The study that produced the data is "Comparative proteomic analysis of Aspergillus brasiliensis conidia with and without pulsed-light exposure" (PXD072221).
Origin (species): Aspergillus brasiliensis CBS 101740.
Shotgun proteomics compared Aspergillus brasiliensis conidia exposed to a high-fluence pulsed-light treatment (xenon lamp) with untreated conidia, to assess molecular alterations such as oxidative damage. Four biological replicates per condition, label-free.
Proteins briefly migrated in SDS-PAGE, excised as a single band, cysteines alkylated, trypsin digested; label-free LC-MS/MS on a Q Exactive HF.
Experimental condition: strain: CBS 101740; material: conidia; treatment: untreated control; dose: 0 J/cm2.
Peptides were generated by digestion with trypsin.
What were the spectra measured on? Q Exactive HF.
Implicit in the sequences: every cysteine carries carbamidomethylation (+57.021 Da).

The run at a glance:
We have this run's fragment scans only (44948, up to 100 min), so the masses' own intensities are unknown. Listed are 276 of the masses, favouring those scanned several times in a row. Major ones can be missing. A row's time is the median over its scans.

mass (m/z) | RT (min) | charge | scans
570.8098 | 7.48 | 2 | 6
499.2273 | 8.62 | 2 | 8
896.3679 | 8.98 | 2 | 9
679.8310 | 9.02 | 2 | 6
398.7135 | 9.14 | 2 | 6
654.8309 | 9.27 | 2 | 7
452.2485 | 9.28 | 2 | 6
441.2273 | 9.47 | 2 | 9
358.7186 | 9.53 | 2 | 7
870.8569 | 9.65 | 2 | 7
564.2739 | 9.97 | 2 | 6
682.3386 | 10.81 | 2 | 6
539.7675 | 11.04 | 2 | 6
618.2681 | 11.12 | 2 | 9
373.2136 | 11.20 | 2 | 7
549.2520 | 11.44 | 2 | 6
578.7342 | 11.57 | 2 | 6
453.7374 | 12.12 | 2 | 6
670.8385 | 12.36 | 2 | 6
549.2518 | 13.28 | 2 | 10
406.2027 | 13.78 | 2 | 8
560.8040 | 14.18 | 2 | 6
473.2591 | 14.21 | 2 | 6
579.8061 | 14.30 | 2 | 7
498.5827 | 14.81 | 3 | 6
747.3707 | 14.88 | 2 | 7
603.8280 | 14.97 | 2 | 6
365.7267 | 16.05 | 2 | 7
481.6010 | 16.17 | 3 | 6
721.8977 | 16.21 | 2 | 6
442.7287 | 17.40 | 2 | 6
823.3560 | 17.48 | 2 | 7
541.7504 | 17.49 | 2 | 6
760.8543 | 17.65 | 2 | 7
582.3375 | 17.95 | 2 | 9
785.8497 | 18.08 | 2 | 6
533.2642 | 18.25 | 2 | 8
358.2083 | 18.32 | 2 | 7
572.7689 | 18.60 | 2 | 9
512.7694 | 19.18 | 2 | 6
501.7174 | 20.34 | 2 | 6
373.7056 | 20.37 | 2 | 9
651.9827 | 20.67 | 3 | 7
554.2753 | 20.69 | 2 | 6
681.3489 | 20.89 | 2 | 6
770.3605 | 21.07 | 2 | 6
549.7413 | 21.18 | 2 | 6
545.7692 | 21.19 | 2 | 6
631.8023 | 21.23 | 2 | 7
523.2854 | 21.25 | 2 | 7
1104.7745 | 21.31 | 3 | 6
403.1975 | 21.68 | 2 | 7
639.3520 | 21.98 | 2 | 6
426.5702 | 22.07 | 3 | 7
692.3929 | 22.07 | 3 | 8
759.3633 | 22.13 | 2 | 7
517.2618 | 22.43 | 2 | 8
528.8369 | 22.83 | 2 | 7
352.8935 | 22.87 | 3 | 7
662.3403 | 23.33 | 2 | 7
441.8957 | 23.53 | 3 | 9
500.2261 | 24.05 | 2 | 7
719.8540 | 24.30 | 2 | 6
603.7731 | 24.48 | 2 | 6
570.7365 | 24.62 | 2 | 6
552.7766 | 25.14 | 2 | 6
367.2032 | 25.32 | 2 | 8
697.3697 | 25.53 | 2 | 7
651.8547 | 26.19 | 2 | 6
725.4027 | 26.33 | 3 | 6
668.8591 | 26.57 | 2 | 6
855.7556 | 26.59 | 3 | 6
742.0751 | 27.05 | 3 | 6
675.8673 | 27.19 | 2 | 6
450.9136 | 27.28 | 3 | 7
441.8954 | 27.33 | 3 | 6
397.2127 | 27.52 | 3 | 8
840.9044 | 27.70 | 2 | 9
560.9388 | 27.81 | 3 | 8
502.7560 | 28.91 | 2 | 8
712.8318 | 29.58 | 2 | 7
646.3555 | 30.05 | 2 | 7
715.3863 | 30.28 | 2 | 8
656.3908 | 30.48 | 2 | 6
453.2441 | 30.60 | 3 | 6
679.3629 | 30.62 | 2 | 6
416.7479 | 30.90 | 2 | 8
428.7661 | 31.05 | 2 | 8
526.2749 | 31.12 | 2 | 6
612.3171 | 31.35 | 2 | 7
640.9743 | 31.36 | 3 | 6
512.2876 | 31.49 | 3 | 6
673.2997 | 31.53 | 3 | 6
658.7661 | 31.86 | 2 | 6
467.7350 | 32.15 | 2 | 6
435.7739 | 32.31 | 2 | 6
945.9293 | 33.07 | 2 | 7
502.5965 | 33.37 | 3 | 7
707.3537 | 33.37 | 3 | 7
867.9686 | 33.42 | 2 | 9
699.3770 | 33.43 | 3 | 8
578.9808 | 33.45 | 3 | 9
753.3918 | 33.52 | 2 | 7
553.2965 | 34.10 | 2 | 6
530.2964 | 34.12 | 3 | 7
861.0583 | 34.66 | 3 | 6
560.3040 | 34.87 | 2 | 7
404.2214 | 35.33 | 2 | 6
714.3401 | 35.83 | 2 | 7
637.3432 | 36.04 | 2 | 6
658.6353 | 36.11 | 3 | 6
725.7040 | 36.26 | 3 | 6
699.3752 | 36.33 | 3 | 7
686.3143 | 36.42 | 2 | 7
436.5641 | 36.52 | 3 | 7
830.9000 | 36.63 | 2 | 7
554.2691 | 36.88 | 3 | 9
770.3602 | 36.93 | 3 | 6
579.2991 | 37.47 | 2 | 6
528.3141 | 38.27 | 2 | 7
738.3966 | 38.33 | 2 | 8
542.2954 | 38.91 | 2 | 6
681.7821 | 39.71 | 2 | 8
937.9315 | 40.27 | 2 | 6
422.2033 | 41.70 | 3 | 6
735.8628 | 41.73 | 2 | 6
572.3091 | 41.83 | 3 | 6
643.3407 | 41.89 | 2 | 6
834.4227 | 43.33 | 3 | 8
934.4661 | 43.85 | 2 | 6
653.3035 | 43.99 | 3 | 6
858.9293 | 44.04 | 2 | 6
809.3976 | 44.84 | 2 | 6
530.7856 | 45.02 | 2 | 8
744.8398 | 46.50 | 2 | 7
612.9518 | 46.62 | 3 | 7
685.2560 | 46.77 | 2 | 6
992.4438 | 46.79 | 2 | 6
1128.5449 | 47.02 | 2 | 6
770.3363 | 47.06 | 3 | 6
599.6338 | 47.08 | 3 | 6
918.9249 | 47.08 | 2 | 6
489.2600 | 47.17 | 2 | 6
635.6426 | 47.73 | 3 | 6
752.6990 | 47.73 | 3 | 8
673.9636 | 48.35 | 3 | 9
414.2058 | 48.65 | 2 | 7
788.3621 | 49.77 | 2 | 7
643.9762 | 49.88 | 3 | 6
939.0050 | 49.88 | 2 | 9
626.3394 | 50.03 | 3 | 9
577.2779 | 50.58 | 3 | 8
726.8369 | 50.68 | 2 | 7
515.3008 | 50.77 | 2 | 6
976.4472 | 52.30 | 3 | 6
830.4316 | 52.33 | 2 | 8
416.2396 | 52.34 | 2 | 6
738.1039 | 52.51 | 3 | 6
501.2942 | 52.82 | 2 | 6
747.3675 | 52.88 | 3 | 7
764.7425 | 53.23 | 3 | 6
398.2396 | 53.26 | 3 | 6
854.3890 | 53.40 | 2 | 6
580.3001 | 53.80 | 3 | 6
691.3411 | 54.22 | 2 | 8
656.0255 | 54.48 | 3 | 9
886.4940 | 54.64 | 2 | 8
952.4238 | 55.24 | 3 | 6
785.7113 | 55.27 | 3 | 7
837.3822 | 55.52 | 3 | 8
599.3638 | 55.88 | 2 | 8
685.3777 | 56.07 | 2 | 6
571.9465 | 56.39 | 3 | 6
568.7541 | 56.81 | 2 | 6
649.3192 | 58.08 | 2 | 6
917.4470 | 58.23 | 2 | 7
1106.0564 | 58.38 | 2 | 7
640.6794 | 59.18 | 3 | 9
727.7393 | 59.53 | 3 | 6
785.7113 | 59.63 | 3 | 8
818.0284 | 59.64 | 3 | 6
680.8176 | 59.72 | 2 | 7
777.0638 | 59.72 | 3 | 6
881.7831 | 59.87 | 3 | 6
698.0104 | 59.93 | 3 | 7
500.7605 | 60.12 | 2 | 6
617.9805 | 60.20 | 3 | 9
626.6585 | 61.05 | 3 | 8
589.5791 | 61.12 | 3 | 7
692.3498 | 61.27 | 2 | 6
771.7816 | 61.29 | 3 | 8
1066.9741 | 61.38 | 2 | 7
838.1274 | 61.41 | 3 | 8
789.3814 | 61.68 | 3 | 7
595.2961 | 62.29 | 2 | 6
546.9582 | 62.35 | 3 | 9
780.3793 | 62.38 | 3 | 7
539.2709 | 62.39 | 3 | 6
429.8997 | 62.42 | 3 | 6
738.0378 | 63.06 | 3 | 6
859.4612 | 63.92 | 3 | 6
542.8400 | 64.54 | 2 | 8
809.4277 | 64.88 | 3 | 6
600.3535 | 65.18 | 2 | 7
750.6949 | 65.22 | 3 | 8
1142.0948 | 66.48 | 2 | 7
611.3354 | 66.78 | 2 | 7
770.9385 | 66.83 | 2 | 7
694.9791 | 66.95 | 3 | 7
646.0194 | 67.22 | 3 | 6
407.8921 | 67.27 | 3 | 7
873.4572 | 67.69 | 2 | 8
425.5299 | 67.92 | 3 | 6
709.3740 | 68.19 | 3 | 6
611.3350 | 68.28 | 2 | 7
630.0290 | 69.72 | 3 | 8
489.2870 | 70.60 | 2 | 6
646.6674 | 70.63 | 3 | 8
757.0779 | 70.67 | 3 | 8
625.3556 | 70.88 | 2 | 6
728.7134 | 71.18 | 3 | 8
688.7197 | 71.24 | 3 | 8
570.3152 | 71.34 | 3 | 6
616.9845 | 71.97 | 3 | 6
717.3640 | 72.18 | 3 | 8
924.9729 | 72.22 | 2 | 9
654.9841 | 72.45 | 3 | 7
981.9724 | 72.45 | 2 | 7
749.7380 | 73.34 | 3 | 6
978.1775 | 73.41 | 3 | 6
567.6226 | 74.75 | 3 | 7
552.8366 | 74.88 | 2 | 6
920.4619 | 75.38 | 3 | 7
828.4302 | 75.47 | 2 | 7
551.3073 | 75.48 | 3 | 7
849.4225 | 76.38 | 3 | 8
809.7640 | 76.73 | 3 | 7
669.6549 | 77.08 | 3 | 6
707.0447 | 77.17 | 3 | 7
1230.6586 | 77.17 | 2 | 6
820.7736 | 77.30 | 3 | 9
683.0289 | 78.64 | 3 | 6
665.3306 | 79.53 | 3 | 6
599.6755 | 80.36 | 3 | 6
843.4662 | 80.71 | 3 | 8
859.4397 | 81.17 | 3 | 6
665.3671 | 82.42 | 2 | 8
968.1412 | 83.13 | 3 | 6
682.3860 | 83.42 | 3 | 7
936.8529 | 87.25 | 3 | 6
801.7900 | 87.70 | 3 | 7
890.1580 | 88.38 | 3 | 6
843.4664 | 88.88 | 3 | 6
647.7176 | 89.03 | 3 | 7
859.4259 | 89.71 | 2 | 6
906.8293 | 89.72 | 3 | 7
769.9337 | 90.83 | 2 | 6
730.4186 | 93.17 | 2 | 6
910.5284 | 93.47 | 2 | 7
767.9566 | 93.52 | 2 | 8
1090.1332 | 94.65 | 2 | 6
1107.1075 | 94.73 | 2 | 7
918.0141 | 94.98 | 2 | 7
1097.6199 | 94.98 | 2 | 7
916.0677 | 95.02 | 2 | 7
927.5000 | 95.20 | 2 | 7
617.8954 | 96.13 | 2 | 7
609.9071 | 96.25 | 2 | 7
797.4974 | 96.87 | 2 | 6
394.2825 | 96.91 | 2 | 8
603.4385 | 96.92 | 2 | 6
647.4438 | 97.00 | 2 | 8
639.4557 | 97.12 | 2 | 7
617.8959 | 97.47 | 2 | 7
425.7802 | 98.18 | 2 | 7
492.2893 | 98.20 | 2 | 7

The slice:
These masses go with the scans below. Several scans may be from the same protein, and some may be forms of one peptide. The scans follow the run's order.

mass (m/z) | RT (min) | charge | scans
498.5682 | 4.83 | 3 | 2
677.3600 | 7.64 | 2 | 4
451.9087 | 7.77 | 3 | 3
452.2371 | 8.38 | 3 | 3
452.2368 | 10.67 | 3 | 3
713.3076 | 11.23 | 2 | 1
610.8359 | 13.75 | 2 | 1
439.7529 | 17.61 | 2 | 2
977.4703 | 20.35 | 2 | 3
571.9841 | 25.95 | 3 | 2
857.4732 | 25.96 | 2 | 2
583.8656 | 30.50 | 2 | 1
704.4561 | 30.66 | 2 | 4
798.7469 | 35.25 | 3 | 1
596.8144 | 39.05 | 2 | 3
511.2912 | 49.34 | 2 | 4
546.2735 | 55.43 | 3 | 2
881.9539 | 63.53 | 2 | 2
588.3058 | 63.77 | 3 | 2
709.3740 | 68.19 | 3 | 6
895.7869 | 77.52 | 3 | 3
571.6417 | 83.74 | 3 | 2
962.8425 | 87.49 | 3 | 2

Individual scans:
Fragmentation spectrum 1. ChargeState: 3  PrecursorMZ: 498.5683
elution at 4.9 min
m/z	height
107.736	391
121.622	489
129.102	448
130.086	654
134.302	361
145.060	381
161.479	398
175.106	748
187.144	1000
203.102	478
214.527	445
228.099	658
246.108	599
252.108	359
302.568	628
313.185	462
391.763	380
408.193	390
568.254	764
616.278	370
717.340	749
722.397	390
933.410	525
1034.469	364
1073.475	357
Proposed sequence: SGTLTTSETAHNM(ox)K (prob. 0.99)
Protein: Elongation factor 2 (ASPBRDRAFT_400991, A0A1L9UWY7)
Peak annotations: y1-H2O (129.102); y1-NH3 (130.086); b2 (145.060); int(TT-CO) (175.106); int(TT) (203.102); b3-H2O (228.099); b3 (246.108); int(HN) (252.108); y3 (408.193); y10++ (568.254); y5 (616.278); y6 (717.340); y8 (933.410); y9 (1034.469)

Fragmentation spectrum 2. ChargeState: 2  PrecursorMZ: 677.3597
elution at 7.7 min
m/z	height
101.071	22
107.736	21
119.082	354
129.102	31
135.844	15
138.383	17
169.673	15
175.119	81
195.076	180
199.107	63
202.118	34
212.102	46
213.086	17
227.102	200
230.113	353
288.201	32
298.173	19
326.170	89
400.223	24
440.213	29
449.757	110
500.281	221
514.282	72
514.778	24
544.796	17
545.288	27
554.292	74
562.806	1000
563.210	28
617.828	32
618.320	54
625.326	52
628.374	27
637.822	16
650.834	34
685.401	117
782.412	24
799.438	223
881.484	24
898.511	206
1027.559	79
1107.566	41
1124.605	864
Proposed sequence: TQPEVNGKPVER (prob. 0.99)
Protein: Elongation factor 2 (ASPBRDRAFT_400991, A0A1L9UWY7)
Peak annotations: Q immonium (101.071); y1 (175.119); int(PE-CO) (199.107); a2 (202.118); b2-H2O (212.102); b2-NH3 (213.086); int(PE) (227.102); b2 (230.113); int(PEV) (326.170); y7++ (400.223); int(PEVN) (440.213); y8++ (449.757); y4 (500.281); y9++ (514.282); y10-NH3++ (554.292); y10++ (562.806); y11-H2O++ (617.828); y11-NH3++ (618.320); int(PEVNGK) (625.326); y5 (628.374); y6 (685.401); y7-NH3 (782.412); y7 (799.438); y8-NH3 (881.484); y8 (898.511); y9 (1027.559); y10-NH3 (1107.566); y10 (1124.605)

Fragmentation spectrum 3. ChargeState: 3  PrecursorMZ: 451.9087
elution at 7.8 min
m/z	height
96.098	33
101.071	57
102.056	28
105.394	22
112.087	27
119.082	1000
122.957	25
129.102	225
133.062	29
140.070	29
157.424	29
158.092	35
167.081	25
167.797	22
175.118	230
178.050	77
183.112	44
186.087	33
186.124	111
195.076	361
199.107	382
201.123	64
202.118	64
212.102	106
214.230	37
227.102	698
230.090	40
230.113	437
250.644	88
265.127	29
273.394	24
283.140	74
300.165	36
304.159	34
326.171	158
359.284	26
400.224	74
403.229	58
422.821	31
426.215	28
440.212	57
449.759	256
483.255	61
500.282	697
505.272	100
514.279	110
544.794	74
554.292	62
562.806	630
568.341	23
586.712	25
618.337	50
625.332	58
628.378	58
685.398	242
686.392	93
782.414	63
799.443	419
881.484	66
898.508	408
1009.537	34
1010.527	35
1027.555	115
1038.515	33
The same neutral mass as scan 2, in a different charge state and at about the same time. The peaks in common include that scan's y6, y7, y7++, y8, y8++, y9, y9++ and y10++.
Proposed sequence: TQPEVNGKPVER (prob. 0.99)
Protein: Elongation factor 2 (ASPBRDRAFT_400991, A0A1L9UWY7)
Peak annotations: Q immonium (101.071); E immonium (102.056); R-NH3 immonium (112.087); y1-NH3 (158.092); y1 (175.118); int(GK) (186.124); int(PE-CO) (199.107); y3++ (202.118); b2-H2O (212.102); int(PE) (227.102); b2 (230.113); y4++ (250.644); int(NGK) (300.165); y2 (304.159); int(PEV) (326.171); y7++ (400.224); y3 (403.229); int(PEVN) (440.212); y8++ (449.759); y4-NH3 (483.255); y4 (500.282); y9-H2O++ (505.272); y9++ (514.279); y10-NH3++ (554.292); y10++ (562.806); int(PEVNGK) (625.332); y5 (628.378); y6 (685.398); y7-NH3 (782.414); y7 (799.443); y8-NH3 (881.484); y8 (898.508); y9-H2O (1009.537); y9-NH3 (1010.527); y9 (1027.555)

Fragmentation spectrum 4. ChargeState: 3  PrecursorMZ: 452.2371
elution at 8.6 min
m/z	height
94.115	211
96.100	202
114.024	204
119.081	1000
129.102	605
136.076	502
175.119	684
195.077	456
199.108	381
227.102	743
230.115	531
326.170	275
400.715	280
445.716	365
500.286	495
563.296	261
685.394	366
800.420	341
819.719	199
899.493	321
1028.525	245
Against scan 2, this peptide measures about 0.98 Da heavier. Recurring here: that scan's b2, y1, y4 and y6. Moved by the same mass, divided by the ion's charge: that scan's y7 to 800.420, y7++ to 400.715, y8 to 899.493, y9 to 1028.525, y10++ to 563.296.
Proposed sequence: TQPEVN(deam)GKPVER (prob. 0.99)
Protein: Elongation factor 2 (ASPBRDRAFT_400991, A0A1L9UWY7)
Peak annotations: y1 (175.119); int(PE-CO) (199.108); int(PE) (227.102); b2 (230.115); int(PEV) (326.170); y7++ (400.715); y4 (500.286); y10++ (563.296); y6 (685.394); y7 (800.420); y8 (899.493); y9 (1028.525)

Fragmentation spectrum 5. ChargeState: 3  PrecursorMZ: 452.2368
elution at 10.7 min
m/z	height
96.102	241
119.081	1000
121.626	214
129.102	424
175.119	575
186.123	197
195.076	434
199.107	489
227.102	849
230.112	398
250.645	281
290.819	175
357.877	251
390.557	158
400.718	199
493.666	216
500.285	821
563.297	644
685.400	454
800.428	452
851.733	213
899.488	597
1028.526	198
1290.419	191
The same precursor as scan 4, but 2 min later. Shared peaks include scan 4's y1, y4, y6, y7, y7++, y8, y9 and y10++.
Proposed sequence: TQPEVN(deam)GKPVER (prob. 0.99)
Protein: Elongation factor 2 (ASPBRDRAFT_400991, A0A1L9UWY7)
Peak annotations: y1 (175.119); int(GK) (186.123); int(PE-CO) (199.107); int(PE) (227.102); b2 (230.112); y4++ (250.645); y7++ (400.718); y4 (500.285); y10++ (563.297); y6 (685.400); y7 (800.428); y8 (899.488); y9 (1028.526)

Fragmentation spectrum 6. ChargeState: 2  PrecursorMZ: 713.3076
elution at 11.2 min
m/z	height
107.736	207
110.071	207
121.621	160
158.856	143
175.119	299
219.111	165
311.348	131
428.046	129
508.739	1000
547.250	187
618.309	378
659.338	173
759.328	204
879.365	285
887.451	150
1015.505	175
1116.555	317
Proposed sequence: YMDTRPDEQDR (prob. 0.90)
Protein: Elongation factor 2 (ASPBRDRAFT_400991, A0A1L9UWY7)
Peak annotations: y1 (175.119); y8++ (508.739); y4 (547.250); y6 (759.328); b7 (879.365)

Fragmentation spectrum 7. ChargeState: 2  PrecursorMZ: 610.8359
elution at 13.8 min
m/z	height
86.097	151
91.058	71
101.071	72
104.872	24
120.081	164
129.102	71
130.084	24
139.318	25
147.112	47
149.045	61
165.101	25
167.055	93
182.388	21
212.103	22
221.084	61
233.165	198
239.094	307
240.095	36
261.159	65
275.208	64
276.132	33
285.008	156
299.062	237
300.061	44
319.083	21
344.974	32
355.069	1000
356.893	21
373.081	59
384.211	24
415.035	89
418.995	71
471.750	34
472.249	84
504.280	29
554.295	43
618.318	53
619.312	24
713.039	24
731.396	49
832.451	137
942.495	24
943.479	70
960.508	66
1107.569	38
Proposed sequence: IFQTINNDKK (prob. 0.99)
Protein: Elongation factor 2 (ASPBRDRAFT_400991, A0A1L9UWY7)
Peak annotations: L/I immonium (86.097); Q immonium (101.071); F immonium (120.081); y1-H2O (129.102); y1-NH3 (130.084); y1 (147.112); a2 (233.165); b2 (261.159); y2 (275.208); y8-H2O++ (471.750); b4-H2O (472.249); y4 (504.280); y9++ (554.295); y5 (618.318); y6 (731.396); y7 (832.451); y8-H2O (942.495); y8-NH3 (943.479); y8 (960.508); y9 (1107.569)

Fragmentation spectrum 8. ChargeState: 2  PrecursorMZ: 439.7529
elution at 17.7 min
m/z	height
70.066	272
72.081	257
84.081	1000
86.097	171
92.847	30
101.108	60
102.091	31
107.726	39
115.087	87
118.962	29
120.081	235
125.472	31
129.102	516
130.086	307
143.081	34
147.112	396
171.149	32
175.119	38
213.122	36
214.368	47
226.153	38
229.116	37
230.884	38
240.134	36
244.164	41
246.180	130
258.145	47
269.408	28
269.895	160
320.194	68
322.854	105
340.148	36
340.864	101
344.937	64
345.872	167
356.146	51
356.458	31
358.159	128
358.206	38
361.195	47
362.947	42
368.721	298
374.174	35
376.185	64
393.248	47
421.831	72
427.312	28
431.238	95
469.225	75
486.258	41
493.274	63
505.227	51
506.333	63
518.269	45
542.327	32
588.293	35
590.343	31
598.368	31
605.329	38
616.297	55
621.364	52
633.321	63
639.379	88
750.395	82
Proposed sequence: KEDLFVK (prob. 0.99)
Protein: Elongation factor 2 (ASPBRDRAFT_400991, A0A1L9UWY7)
Peak annotations: V immonium (72.081); K-NH3 immonium (84.081); L/I immonium (86.097); a1 (101.108); F immonium (120.081); y1-H2O (129.102); y1-NH3 (130.086); y1 (147.112); b2-H2O (240.134); y2 (246.180); b2 (258.145); int(EDL-H2O) (340.148); b3-NH3 (356.146); int(EDL) (358.159); int(DLF) (376.185); y3 (393.248); parent-NH3++ (431.238); b4-NH3 (469.225); b4 (486.258); int(EDLF) (505.227); y4 (506.333); a5 (605.329); b5-NH3 (616.297); y5 (621.364); b5 (633.321); y6 (750.395)

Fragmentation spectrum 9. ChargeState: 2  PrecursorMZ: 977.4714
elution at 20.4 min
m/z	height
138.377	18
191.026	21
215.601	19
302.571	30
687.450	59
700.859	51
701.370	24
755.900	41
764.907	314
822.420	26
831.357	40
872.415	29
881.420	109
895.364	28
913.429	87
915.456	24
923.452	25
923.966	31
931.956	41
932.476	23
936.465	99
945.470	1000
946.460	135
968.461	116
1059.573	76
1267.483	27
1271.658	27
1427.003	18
Proposed sequence: YM(ox)DTRPDEQDRGITIK (prob. 0.90)
Protein: Elongation factor 2 (ASPBRDRAFT_400991, A0A1L9UWY7)
Peak annotations: y6 (687.450); y13-H2O++ (755.900); y13++ (764.907); y14++ (822.420); b7-CH4SO (831.357); b7 (895.364); parent-CH4SO++ (945.470); parent-H2O++ (968.461); y9 (1059.573); b10 (1267.483); y11 (1271.658)

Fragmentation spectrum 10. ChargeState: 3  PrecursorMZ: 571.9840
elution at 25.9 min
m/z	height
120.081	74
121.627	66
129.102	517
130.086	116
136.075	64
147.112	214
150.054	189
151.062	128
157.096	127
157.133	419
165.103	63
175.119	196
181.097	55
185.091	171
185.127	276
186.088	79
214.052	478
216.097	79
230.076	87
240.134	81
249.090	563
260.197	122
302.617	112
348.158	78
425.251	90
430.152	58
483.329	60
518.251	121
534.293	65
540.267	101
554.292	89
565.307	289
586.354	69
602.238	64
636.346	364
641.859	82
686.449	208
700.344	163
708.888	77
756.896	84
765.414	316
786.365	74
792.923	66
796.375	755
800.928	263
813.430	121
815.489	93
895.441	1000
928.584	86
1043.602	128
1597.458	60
Proposed sequence: LANDEKDLEGKQLLK (prob. 0.99)
Protein: Elongation factor 2 (ASPBRDRAFT_400991, A0A1L9UWY7)
Peak annotations: y1-H2O (129.102); y1-NH3 (130.086); y1 (147.112); a2 (157.133); b2 (185.127); y2 (260.197); y4-H2O (483.329); y10++ (586.354); y11-H2O++ (641.859); y6 (686.449); y13-NH3++ (756.896); y13++ (765.414); b7 (786.365); y14++ (800.928); y7 (815.489); y8 (928.584); y9 (1043.602)

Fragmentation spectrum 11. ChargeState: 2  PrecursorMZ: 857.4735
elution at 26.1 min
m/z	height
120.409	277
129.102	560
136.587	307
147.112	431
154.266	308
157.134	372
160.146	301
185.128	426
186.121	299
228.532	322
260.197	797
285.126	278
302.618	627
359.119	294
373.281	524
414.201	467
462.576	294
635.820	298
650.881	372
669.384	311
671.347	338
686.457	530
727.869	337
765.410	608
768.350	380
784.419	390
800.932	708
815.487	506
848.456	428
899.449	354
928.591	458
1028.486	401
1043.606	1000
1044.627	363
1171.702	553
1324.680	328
Same neutral mass as scan 10, at another charge and at about the same time. Shared peaks include scan 10's y1, y2, y6, y7, y8, y9, y13++ and y14++.
Proposed sequence: LANDEKDLEGKQLLK (prob. 0.99)
Protein: Elongation factor 2 (ASPBRDRAFT_400991, A0A1L9UWY7)
Peak annotations: y1-H2O (129.102); y1 (147.112); a2 (157.134); b2 (185.128); y2 (260.197); int(NDE) (359.119); y3 (373.281); b4 (414.201); y11++ (650.881); b6 (671.347); y6 (686.457); b13++ (727.869); y13++ (765.410); b7-H2O (768.350); b14++ (784.419); y14++ (800.932); y7 (815.487); parent-H2O++ (848.456); b8 (899.449); y8 (928.591); b9 (1028.486); y9 (1043.606); y10 (1171.702)

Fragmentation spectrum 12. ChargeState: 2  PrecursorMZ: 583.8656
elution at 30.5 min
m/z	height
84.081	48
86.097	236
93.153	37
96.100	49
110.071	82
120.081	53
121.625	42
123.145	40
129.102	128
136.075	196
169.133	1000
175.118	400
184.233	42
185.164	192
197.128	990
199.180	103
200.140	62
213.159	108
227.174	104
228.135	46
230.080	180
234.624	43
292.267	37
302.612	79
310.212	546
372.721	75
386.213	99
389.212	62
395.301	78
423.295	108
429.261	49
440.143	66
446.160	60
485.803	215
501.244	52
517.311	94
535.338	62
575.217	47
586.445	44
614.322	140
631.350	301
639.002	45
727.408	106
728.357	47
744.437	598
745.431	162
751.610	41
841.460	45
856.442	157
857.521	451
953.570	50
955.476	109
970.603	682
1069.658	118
Proposed sequence: PVLIINKVDR (prob. 0.99)
Protein: Elongation factor 2 (ASPBRDRAFT_400991, A0A1L9UWY7)
Peak annotations: K-NH3 immonium (84.081); L/I immonium (86.097); a2 (169.133); y1 (175.118); int(VL-CO) (185.164); b2 (197.128); int(LI-CO) (199.180); int(IN-CO) (200.140); int(VL) (213.159); int(LI) (227.174); int(IN) (228.135); b3 (310.212); y6++ (372.721); y3 (389.212); a4 (395.301); b4 (423.295); y7++ (429.261); y8++ (485.803); y4 (517.311); y9++ (535.338); y5-NH3 (614.322); y5 (631.350); y6-NH3 (727.408); y6 (744.437); y7 (857.521); y8-NH3 (953.570); y8 (970.603)

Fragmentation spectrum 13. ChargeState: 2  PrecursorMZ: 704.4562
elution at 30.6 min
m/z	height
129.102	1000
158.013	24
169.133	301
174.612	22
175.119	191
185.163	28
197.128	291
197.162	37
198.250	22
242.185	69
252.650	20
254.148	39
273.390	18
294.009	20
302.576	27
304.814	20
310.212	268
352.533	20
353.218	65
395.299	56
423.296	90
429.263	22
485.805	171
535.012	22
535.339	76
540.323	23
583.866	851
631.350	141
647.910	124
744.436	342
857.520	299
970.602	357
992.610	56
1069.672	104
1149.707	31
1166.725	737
Against scan 12, the neutral mass is about 241.18 Da heavier. The peaks in common include that scan's y1, y5, y6, y7, y7++, y8, y8++ and y9++.
Proposed sequence: IKPVLIINKVDR (prob. 0.99)
Protein: Elongation factor 2 (ASPBRDRAFT_400991, A0A1L9UWY7)
Peak annotations: int(PV-CO) (169.133); y1 (175.119); int(PV) (197.128); b2 (242.185); int(PVL) (310.212); int(PVLI) (423.296); y7++ (429.263); y8++ (485.805); y9++ (535.339); y10++ (583.866); y5 (631.350); y11++ (647.910); y6 (744.436); y7 (857.520); y8 (970.602); y9 (1069.672); y10-NH3 (1149.707); y10 (1166.725)

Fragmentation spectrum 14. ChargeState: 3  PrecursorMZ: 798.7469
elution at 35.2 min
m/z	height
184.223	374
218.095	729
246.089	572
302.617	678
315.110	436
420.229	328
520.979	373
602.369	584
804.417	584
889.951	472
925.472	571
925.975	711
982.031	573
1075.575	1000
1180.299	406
Proposed sequence: NMSVIAHVDHGKSTLSDSLVQR (prob. 0.90)
Protein: Elongation factor 2 (ASPBRDRAFT_400991, A0A1L9UWY7)
Peak annotations: a2 (218.095); b2 (246.089); b3-H2O (315.110); y5 (602.369); y7 (804.417); y16++ (889.951); y17++ (925.472); y17++ 13C (925.975); y18++ (982.031)

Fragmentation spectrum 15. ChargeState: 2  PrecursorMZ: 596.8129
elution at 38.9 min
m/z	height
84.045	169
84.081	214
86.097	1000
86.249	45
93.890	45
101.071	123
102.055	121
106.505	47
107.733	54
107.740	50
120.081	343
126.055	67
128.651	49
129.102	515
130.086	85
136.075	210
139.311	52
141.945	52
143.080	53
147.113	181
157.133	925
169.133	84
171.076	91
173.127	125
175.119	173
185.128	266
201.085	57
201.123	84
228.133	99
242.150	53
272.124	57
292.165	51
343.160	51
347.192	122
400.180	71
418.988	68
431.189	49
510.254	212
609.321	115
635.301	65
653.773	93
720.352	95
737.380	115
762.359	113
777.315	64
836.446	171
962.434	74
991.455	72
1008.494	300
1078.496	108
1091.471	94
Proposed sequence: ALGDVQVYAEK (prob. 0.99)
Protein: Elongation factor 2 (ASPBRDRAFT_400991, A0A1L9UWY7)
Peak annotations: E-H2O immonium (84.045); K-NH3 immonium (84.081); L/I immonium (86.097); Q immonium (101.071); E immonium (102.055); y1-H2O (129.102); y1-NH3 (130.086); Y immonium (136.075); y1 (147.113); a2 (157.133); b2 (185.128); int(AE) (201.085); int(VQ) (228.133); b3 (242.150); int(GDV) (272.124); int(DVQ) (343.160); y3 (347.192); int(GDVQ) (400.180); y4 (510.254); y5 (609.321); y6-NH3 (720.352); y6 (737.380); y7 (836.446); y9 (1008.494)

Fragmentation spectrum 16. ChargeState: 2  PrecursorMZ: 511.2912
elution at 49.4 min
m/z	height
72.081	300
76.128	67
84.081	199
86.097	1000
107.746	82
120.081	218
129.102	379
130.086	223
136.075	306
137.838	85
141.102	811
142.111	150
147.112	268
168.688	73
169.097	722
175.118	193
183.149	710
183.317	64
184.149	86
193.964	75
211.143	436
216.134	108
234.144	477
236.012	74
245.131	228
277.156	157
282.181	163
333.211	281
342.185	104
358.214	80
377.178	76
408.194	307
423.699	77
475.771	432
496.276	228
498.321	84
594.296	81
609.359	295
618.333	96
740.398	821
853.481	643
Proposed sequence: APLMLYVSK (prob. 0.99)
Protein: Elongation factor 2 (ASPBRDRAFT_400991, A0A1L9UWY7)
Peak annotations: V immonium (72.081); K-NH3 immonium (84.081); L/I immonium (86.097); y1-H2O (129.102); y1-NH3 (130.086); Y immonium (136.075); a2 (141.102); y1 (147.112); b2 (169.097); int(PL-CO) (183.149); int(PL) (211.143); y2-H2O (216.134); y2 (234.144); int(LM) (245.131); int(LY) (277.156); b3 (282.181); y3 (333.211); int(PLM) (342.185); int(LML) (358.214); int(MLY) (408.194); y8++ (475.771); y4 (496.276); y5 (609.359); int(PLMLY) (618.333); y6 (740.398); y7 (853.481)

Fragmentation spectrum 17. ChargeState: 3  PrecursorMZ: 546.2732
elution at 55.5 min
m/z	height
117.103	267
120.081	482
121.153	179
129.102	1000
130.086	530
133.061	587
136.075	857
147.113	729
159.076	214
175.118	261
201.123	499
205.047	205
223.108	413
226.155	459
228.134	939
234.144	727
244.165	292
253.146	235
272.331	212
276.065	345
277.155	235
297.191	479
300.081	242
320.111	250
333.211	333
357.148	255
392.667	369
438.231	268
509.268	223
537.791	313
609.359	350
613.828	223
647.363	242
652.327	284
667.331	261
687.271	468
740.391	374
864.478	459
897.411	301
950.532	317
Compared with scan 16, the neutral mass is about 615.23 Da heavier. Recurring here: scan 16's y1, y2, y3, y5 and y6. Moved by the same mass: scan 16's b3 to 897.411 (b8 here).
Proposed sequence: DCDPKAPLMLYVSK (prob. 0.99)
Protein: Elongation factor 2 (ASPBRDRAFT_400991, A0A1L9UWY7)
Peak annotations: y1-H2O (129.102); y1-NH3 (130.086); Y immonium (136.075); y1 (147.113); y2 (234.144); b2 (276.065); int(PKA) (297.191); y3 (333.211); b7++ (392.667); y5 (609.359); b6 (687.271); y6 (740.391); b8 (897.411); y8 (950.532)

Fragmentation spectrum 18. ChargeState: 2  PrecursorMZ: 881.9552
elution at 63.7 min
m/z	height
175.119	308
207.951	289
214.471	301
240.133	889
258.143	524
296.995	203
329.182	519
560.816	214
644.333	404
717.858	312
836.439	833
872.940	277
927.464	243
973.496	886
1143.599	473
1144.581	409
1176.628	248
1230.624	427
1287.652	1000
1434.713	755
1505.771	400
Proposed sequence: GTVAFGSGLHGWAFTVR (prob. 0.99)
Protein: Elongation factor 2 (ASPBRDRAFT_400991, A0A1L9UWY7)
Peak annotations: y1 (175.119); b3-H2O (240.133); b3 (258.143); b4 (329.182); y12++ (644.333); y13++ (717.858); y7 (836.439); parent-H2O++ (872.940); b10 (927.464); y8 (973.496); y10 (1143.599); y11 (1230.624); y12 (1287.652); y13 (1434.713); y14 (1505.771)

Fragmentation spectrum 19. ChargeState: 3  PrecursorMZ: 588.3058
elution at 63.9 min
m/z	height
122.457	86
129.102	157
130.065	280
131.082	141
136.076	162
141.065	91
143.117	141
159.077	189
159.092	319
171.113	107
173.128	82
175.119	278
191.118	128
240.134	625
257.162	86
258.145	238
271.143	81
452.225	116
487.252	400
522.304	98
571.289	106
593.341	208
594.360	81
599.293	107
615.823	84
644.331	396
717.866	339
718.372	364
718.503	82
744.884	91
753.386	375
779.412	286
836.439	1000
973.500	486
Same neutral mass as scan 18, in a different charge state and at about the same time. The peaks in common include that scan's b3, y1, y7, y8, y12++ and y13++.
Proposed sequence: GTVAFGSGLHGWAFTVR (prob. 0.99)
Protein: Elongation factor 2 (ASPBRDRAFT_400991, A0A1L9UWY7)
Peak annotations: a2 (131.082); b2-H2O (141.065); int(VA-CO) (143.117); b2 (159.077); W immonium (159.092); int(VA) (171.113); y1 (175.119); b3-H2O (240.134); y2-NH3 (257.162); b3 (258.145); y8++ (487.252); y4 (522.304); y5 (593.341); y11++ (615.823); y12++ (644.331); y13++ (717.866); y13++ 13C (718.372); y14++ (753.386); y6 (779.412); y7 (836.439); y8 (973.500)

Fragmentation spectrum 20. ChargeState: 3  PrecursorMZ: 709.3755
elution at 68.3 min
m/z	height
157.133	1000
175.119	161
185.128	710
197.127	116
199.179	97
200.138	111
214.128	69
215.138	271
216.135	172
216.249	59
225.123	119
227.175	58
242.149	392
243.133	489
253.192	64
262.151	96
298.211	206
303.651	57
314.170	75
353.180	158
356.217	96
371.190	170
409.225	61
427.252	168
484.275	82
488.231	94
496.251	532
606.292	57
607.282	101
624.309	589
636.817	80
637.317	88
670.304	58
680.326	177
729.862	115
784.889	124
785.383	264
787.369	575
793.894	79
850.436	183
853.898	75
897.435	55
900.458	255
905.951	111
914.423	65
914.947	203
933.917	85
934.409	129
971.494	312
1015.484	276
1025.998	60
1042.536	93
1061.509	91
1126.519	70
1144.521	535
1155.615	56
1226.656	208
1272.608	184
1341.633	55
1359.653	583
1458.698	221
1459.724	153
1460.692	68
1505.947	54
Proposed sequence: ALLELQVSKEDLYQSFSR (prob. 0.99)
Protein: Elongation factor 2 (ASPBRDRAFT_400991, A0A1L9UWY7)
Peak annotations: a2 (157.133); y1 (175.119); b2 (185.128); int(LL-CO) (199.179); int(LE-CO) (215.138); int(SK) (216.135); int(LE-H2O) (225.123); int(LL) (227.175); int(LQ) (242.149); int(LE) (243.133); y2 (262.151); b3 (298.211); y5-H2O++ (303.651); int(ELQ-H2O) (353.180); int(LLE) (356.217); int(ELQ) (371.190); y3 (409.225); b4 (427.252); int(LELQ) (484.275); y4 (496.251); y5-H2O (606.292); y5-NH3 (607.282); y5 (624.309); y10++ (636.817); y10++ 13C (637.317); y11++ (680.326); y12++ (729.862); y13-H2O++ (784.889); y13-NH3++ (785.383); y6 (787.369); y13++ (793.894); y14++ (850.436); y7 (900.458); y15-H2O++ (905.951); y15++ (914.947); y16++ (971.494); y8 (1015.484); y9-H2O (1126.519); y9 (1144.521); b11 (1226.656); y10 (1272.608); y11-H2O (1341.633); y11 (1359.653); y12 (1458.698)

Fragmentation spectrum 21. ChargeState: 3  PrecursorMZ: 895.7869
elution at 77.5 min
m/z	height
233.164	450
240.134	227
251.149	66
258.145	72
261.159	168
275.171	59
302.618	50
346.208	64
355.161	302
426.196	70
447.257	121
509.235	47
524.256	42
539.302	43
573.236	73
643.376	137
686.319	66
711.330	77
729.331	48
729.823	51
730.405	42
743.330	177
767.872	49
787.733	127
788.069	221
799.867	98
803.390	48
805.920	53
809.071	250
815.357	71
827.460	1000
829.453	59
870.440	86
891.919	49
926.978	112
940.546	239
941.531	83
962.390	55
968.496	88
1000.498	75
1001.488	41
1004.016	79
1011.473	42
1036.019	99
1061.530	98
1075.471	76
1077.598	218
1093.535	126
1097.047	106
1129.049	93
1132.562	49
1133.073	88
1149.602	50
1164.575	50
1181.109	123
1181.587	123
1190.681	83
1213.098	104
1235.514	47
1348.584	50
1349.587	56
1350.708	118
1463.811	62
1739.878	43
Proposed sequence: FLPAADAM(ox)LEM(ox)ICIHLPSPVTAQK (prob. 0.99)
Protein: Elongation factor 2 (ASPBRDRAFT_400991, A0A1L9UWY7)
Peak annotations: a2 (233.164); int(PAA) (240.134); int(IH) (251.149); y2-NH3 (258.145); b2 (261.159); y2 (275.171); y3 (346.208); int(PAAD) (355.161); int(PAADA) (426.196); y4 (447.257); y10++ (539.302); int(PAADAM(ox)) (573.236); y6 (643.376); y7 (730.405); y14++ (805.920); y22+++ (809.071); y8 (827.460); y15++ (870.440); y16++ (926.978); y9 (940.546); y17-CH4SO++ (968.496); y17++ (1000.498); y18-CH4SO++ (1004.016); y18++ (1036.019); y19-CH4SO++ (1061.530); y10 (1077.598); y19++ (1093.535); y20-CH4SO++ (1097.047); y20++ (1129.049); y21++ (1164.575); y11 (1190.681); y22++ (1213.098); y12 (1350.708); y13 (1463.811); y15 (1739.878)

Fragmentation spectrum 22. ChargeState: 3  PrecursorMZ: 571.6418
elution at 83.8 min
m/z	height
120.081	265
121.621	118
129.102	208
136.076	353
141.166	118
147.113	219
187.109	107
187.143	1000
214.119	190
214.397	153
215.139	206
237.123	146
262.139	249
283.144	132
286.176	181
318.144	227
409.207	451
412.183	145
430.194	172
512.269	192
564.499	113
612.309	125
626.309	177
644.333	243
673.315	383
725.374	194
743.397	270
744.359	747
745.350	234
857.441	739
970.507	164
Proposed sequence: TIESVNVIIATYFDK (prob. 0.99)
Protein: Elongation factor 2 (ASPBRDRAFT_400991, A0A1L9UWY7)
Peak annotations: F immonium (120.081); y1-H2O (129.102); Y immonium (136.076); y1 (147.113); int(SV) (187.109); a2 (187.143); int(VN) (214.119); b2 (215.139); y2 (262.139); int(IAT) (286.176); y3 (409.207); int(ESVN) (430.194); b5-H2O (512.269); b6-H2O (626.309); b6 (644.333); y5 (673.315); b7-H2O (725.374); b7 (743.397); y6 (744.359); y7 (857.441); y8 (970.507)

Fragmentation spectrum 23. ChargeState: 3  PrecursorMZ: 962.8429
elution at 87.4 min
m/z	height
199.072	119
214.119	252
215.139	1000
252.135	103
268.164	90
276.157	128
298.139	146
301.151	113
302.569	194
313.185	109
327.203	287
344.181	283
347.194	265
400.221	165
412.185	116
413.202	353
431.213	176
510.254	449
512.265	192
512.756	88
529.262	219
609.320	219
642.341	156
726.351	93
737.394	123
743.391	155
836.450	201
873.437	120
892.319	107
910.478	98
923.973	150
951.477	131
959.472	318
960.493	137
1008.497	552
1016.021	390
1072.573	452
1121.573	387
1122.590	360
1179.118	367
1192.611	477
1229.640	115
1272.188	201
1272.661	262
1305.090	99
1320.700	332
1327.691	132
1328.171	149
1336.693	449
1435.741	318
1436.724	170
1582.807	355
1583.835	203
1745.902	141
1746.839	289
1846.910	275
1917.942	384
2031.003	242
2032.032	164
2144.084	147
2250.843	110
Against scan 22, this peptide measures about 1173.60 Da heavier. Shared peaks include scan 22's b2 and b7. Shifted by that mass: that scan's y1 to 1320.700 (y12 here), y2 to 1435.741 (y13 here), y3 to 1582.807 (y14 here), y5 to 1846.910 (y16 here), y6 to 1917.942 (y17 here).
Proposed sequence: TIESVNVIIATYFDKALGDVQVYAEK (prob. 0.99)
Protein: Elongation factor 2 (ASPBRDRAFT_400991, A0A1L9UWY7)
Peak annotations: int(VN) (214.119); b2 (215.139); y2 (276.157); int(SVN) (301.151); int(VNV) (313.185); int(NVI) (327.203); b3 (344.181); y3 (347.194); int(TYF) (412.185); b4-H2O (413.202); b4 (431.213); y4 (510.254); b5-H2O (512.265); y5 (609.320); y6 (737.394); b7 (743.391); y7 (836.450); y15++ (873.437); y16++ (923.973); y8 (951.477); y17++ (959.472); y9 (1008.497); y18++ (1016.021); y19++ (1072.573); y10 (1121.573); y21++ (1179.118); y11 (1192.611); y23++ (1272.188); y12 (1320.700); y24-H2O++ (1327.691); y24-NH3++ (1328.171); y24++ (1336.693); y13 (1435.741); y14 (1582.807); y15 (1745.902); y16 (1846.910); y17 (1917.942); y18 (2031.003)

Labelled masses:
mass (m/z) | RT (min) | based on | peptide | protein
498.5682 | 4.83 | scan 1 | SGTLTTSETAHNM(ox)K | Elongation factor 2 (A0A1L9UWY7)
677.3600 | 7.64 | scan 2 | TQPEVNGKPVER | Elongation factor 2 (A0A1L9UWY7)
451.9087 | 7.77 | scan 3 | TQPEVNGKPVER | Elongation factor 2 (A0A1L9UWY7)
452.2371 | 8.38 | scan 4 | TQPEVN(deam)GKPVER | Elongation factor 2 (A0A1L9UWY7)
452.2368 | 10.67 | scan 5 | TQPEVN(deam)GKPVER | Elongation factor 2 (A0A1L9UWY7)
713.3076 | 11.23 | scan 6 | YMDTRPDEQDR | Elongation factor 2 (A0A1L9UWY7)
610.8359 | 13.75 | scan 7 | IFQTINNDKK | Elongation factor 2 (A0A1L9UWY7)
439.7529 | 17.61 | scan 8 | KEDLFVK | Elongation factor 2 (A0A1L9UWY7)
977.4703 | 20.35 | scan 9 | YM(ox)DTRPDEQDRGITIK | Elongation factor 2 (A0A1L9UWY7)
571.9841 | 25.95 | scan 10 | LANDEKDLEGKQLLK | Elongation factor 2 (A0A1L9UWY7)
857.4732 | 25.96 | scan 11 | LANDEKDLEGKQLLK | Elongation factor 2 (A0A1L9UWY7)
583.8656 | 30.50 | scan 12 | PVLIINKVDR | Elongation factor 2 (A0A1L9UWY7)
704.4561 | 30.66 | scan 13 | IKPVLIINKVDR | Elongation factor 2 (A0A1L9UWY7)
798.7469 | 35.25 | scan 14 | NMSVIAHVDHGKSTLSDSLVQR | Elongation factor 2 (A0A1L9UWY7)
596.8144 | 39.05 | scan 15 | ALGDVQVYAEK | Elongation factor 2 (A0A1L9UWY7)
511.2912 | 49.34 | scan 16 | APLMLYVSK | Elongation factor 2 (A0A1L9UWY7)
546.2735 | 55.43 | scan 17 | DCDPKAPLMLYVSK | Elongation factor 2 (A0A1L9UWY7)
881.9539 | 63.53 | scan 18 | GTVAFGSGLHGWAFTVR | Elongation factor 2 (A0A1L9UWY7)
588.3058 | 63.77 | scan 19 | GTVAFGSGLHGWAFTVR | Elongation factor 2 (A0A1L9UWY7)
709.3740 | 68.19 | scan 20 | ALLELQVSKEDLYQSFSR | Elongation factor 2 (A0A1L9UWY7)
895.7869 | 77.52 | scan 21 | FLPAADAM(ox)LEM(ox)ICIHLPSPVTAQK | Elongation factor 2 (A0A1L9UWY7)
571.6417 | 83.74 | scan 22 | TIESVNVIIATYFDK | Elongation factor 2 (A0A1L9UWY7)
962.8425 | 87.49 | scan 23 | TIESVNVIIATYFDKALGDVQVYAEK | Elongation factor 2 (A0A1L9UWY7)

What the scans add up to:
- Scans 1, 2, 3, 4, 5, 6, 7, 8, 9, 10, 11, 12, 13, 14, 15, 16, 17, 18, 19, 20, 21, 22 and 23: 18 peptides of Elongation factor 2 (ASPBRDRAFT_400991, A0A1L9UWY7). These scans cover residues 9-30, 44-59, 140-212, 249-260, 273-282, 296-310, 316-339, 360-373, 412-418 and 455-468 of its 832 residues.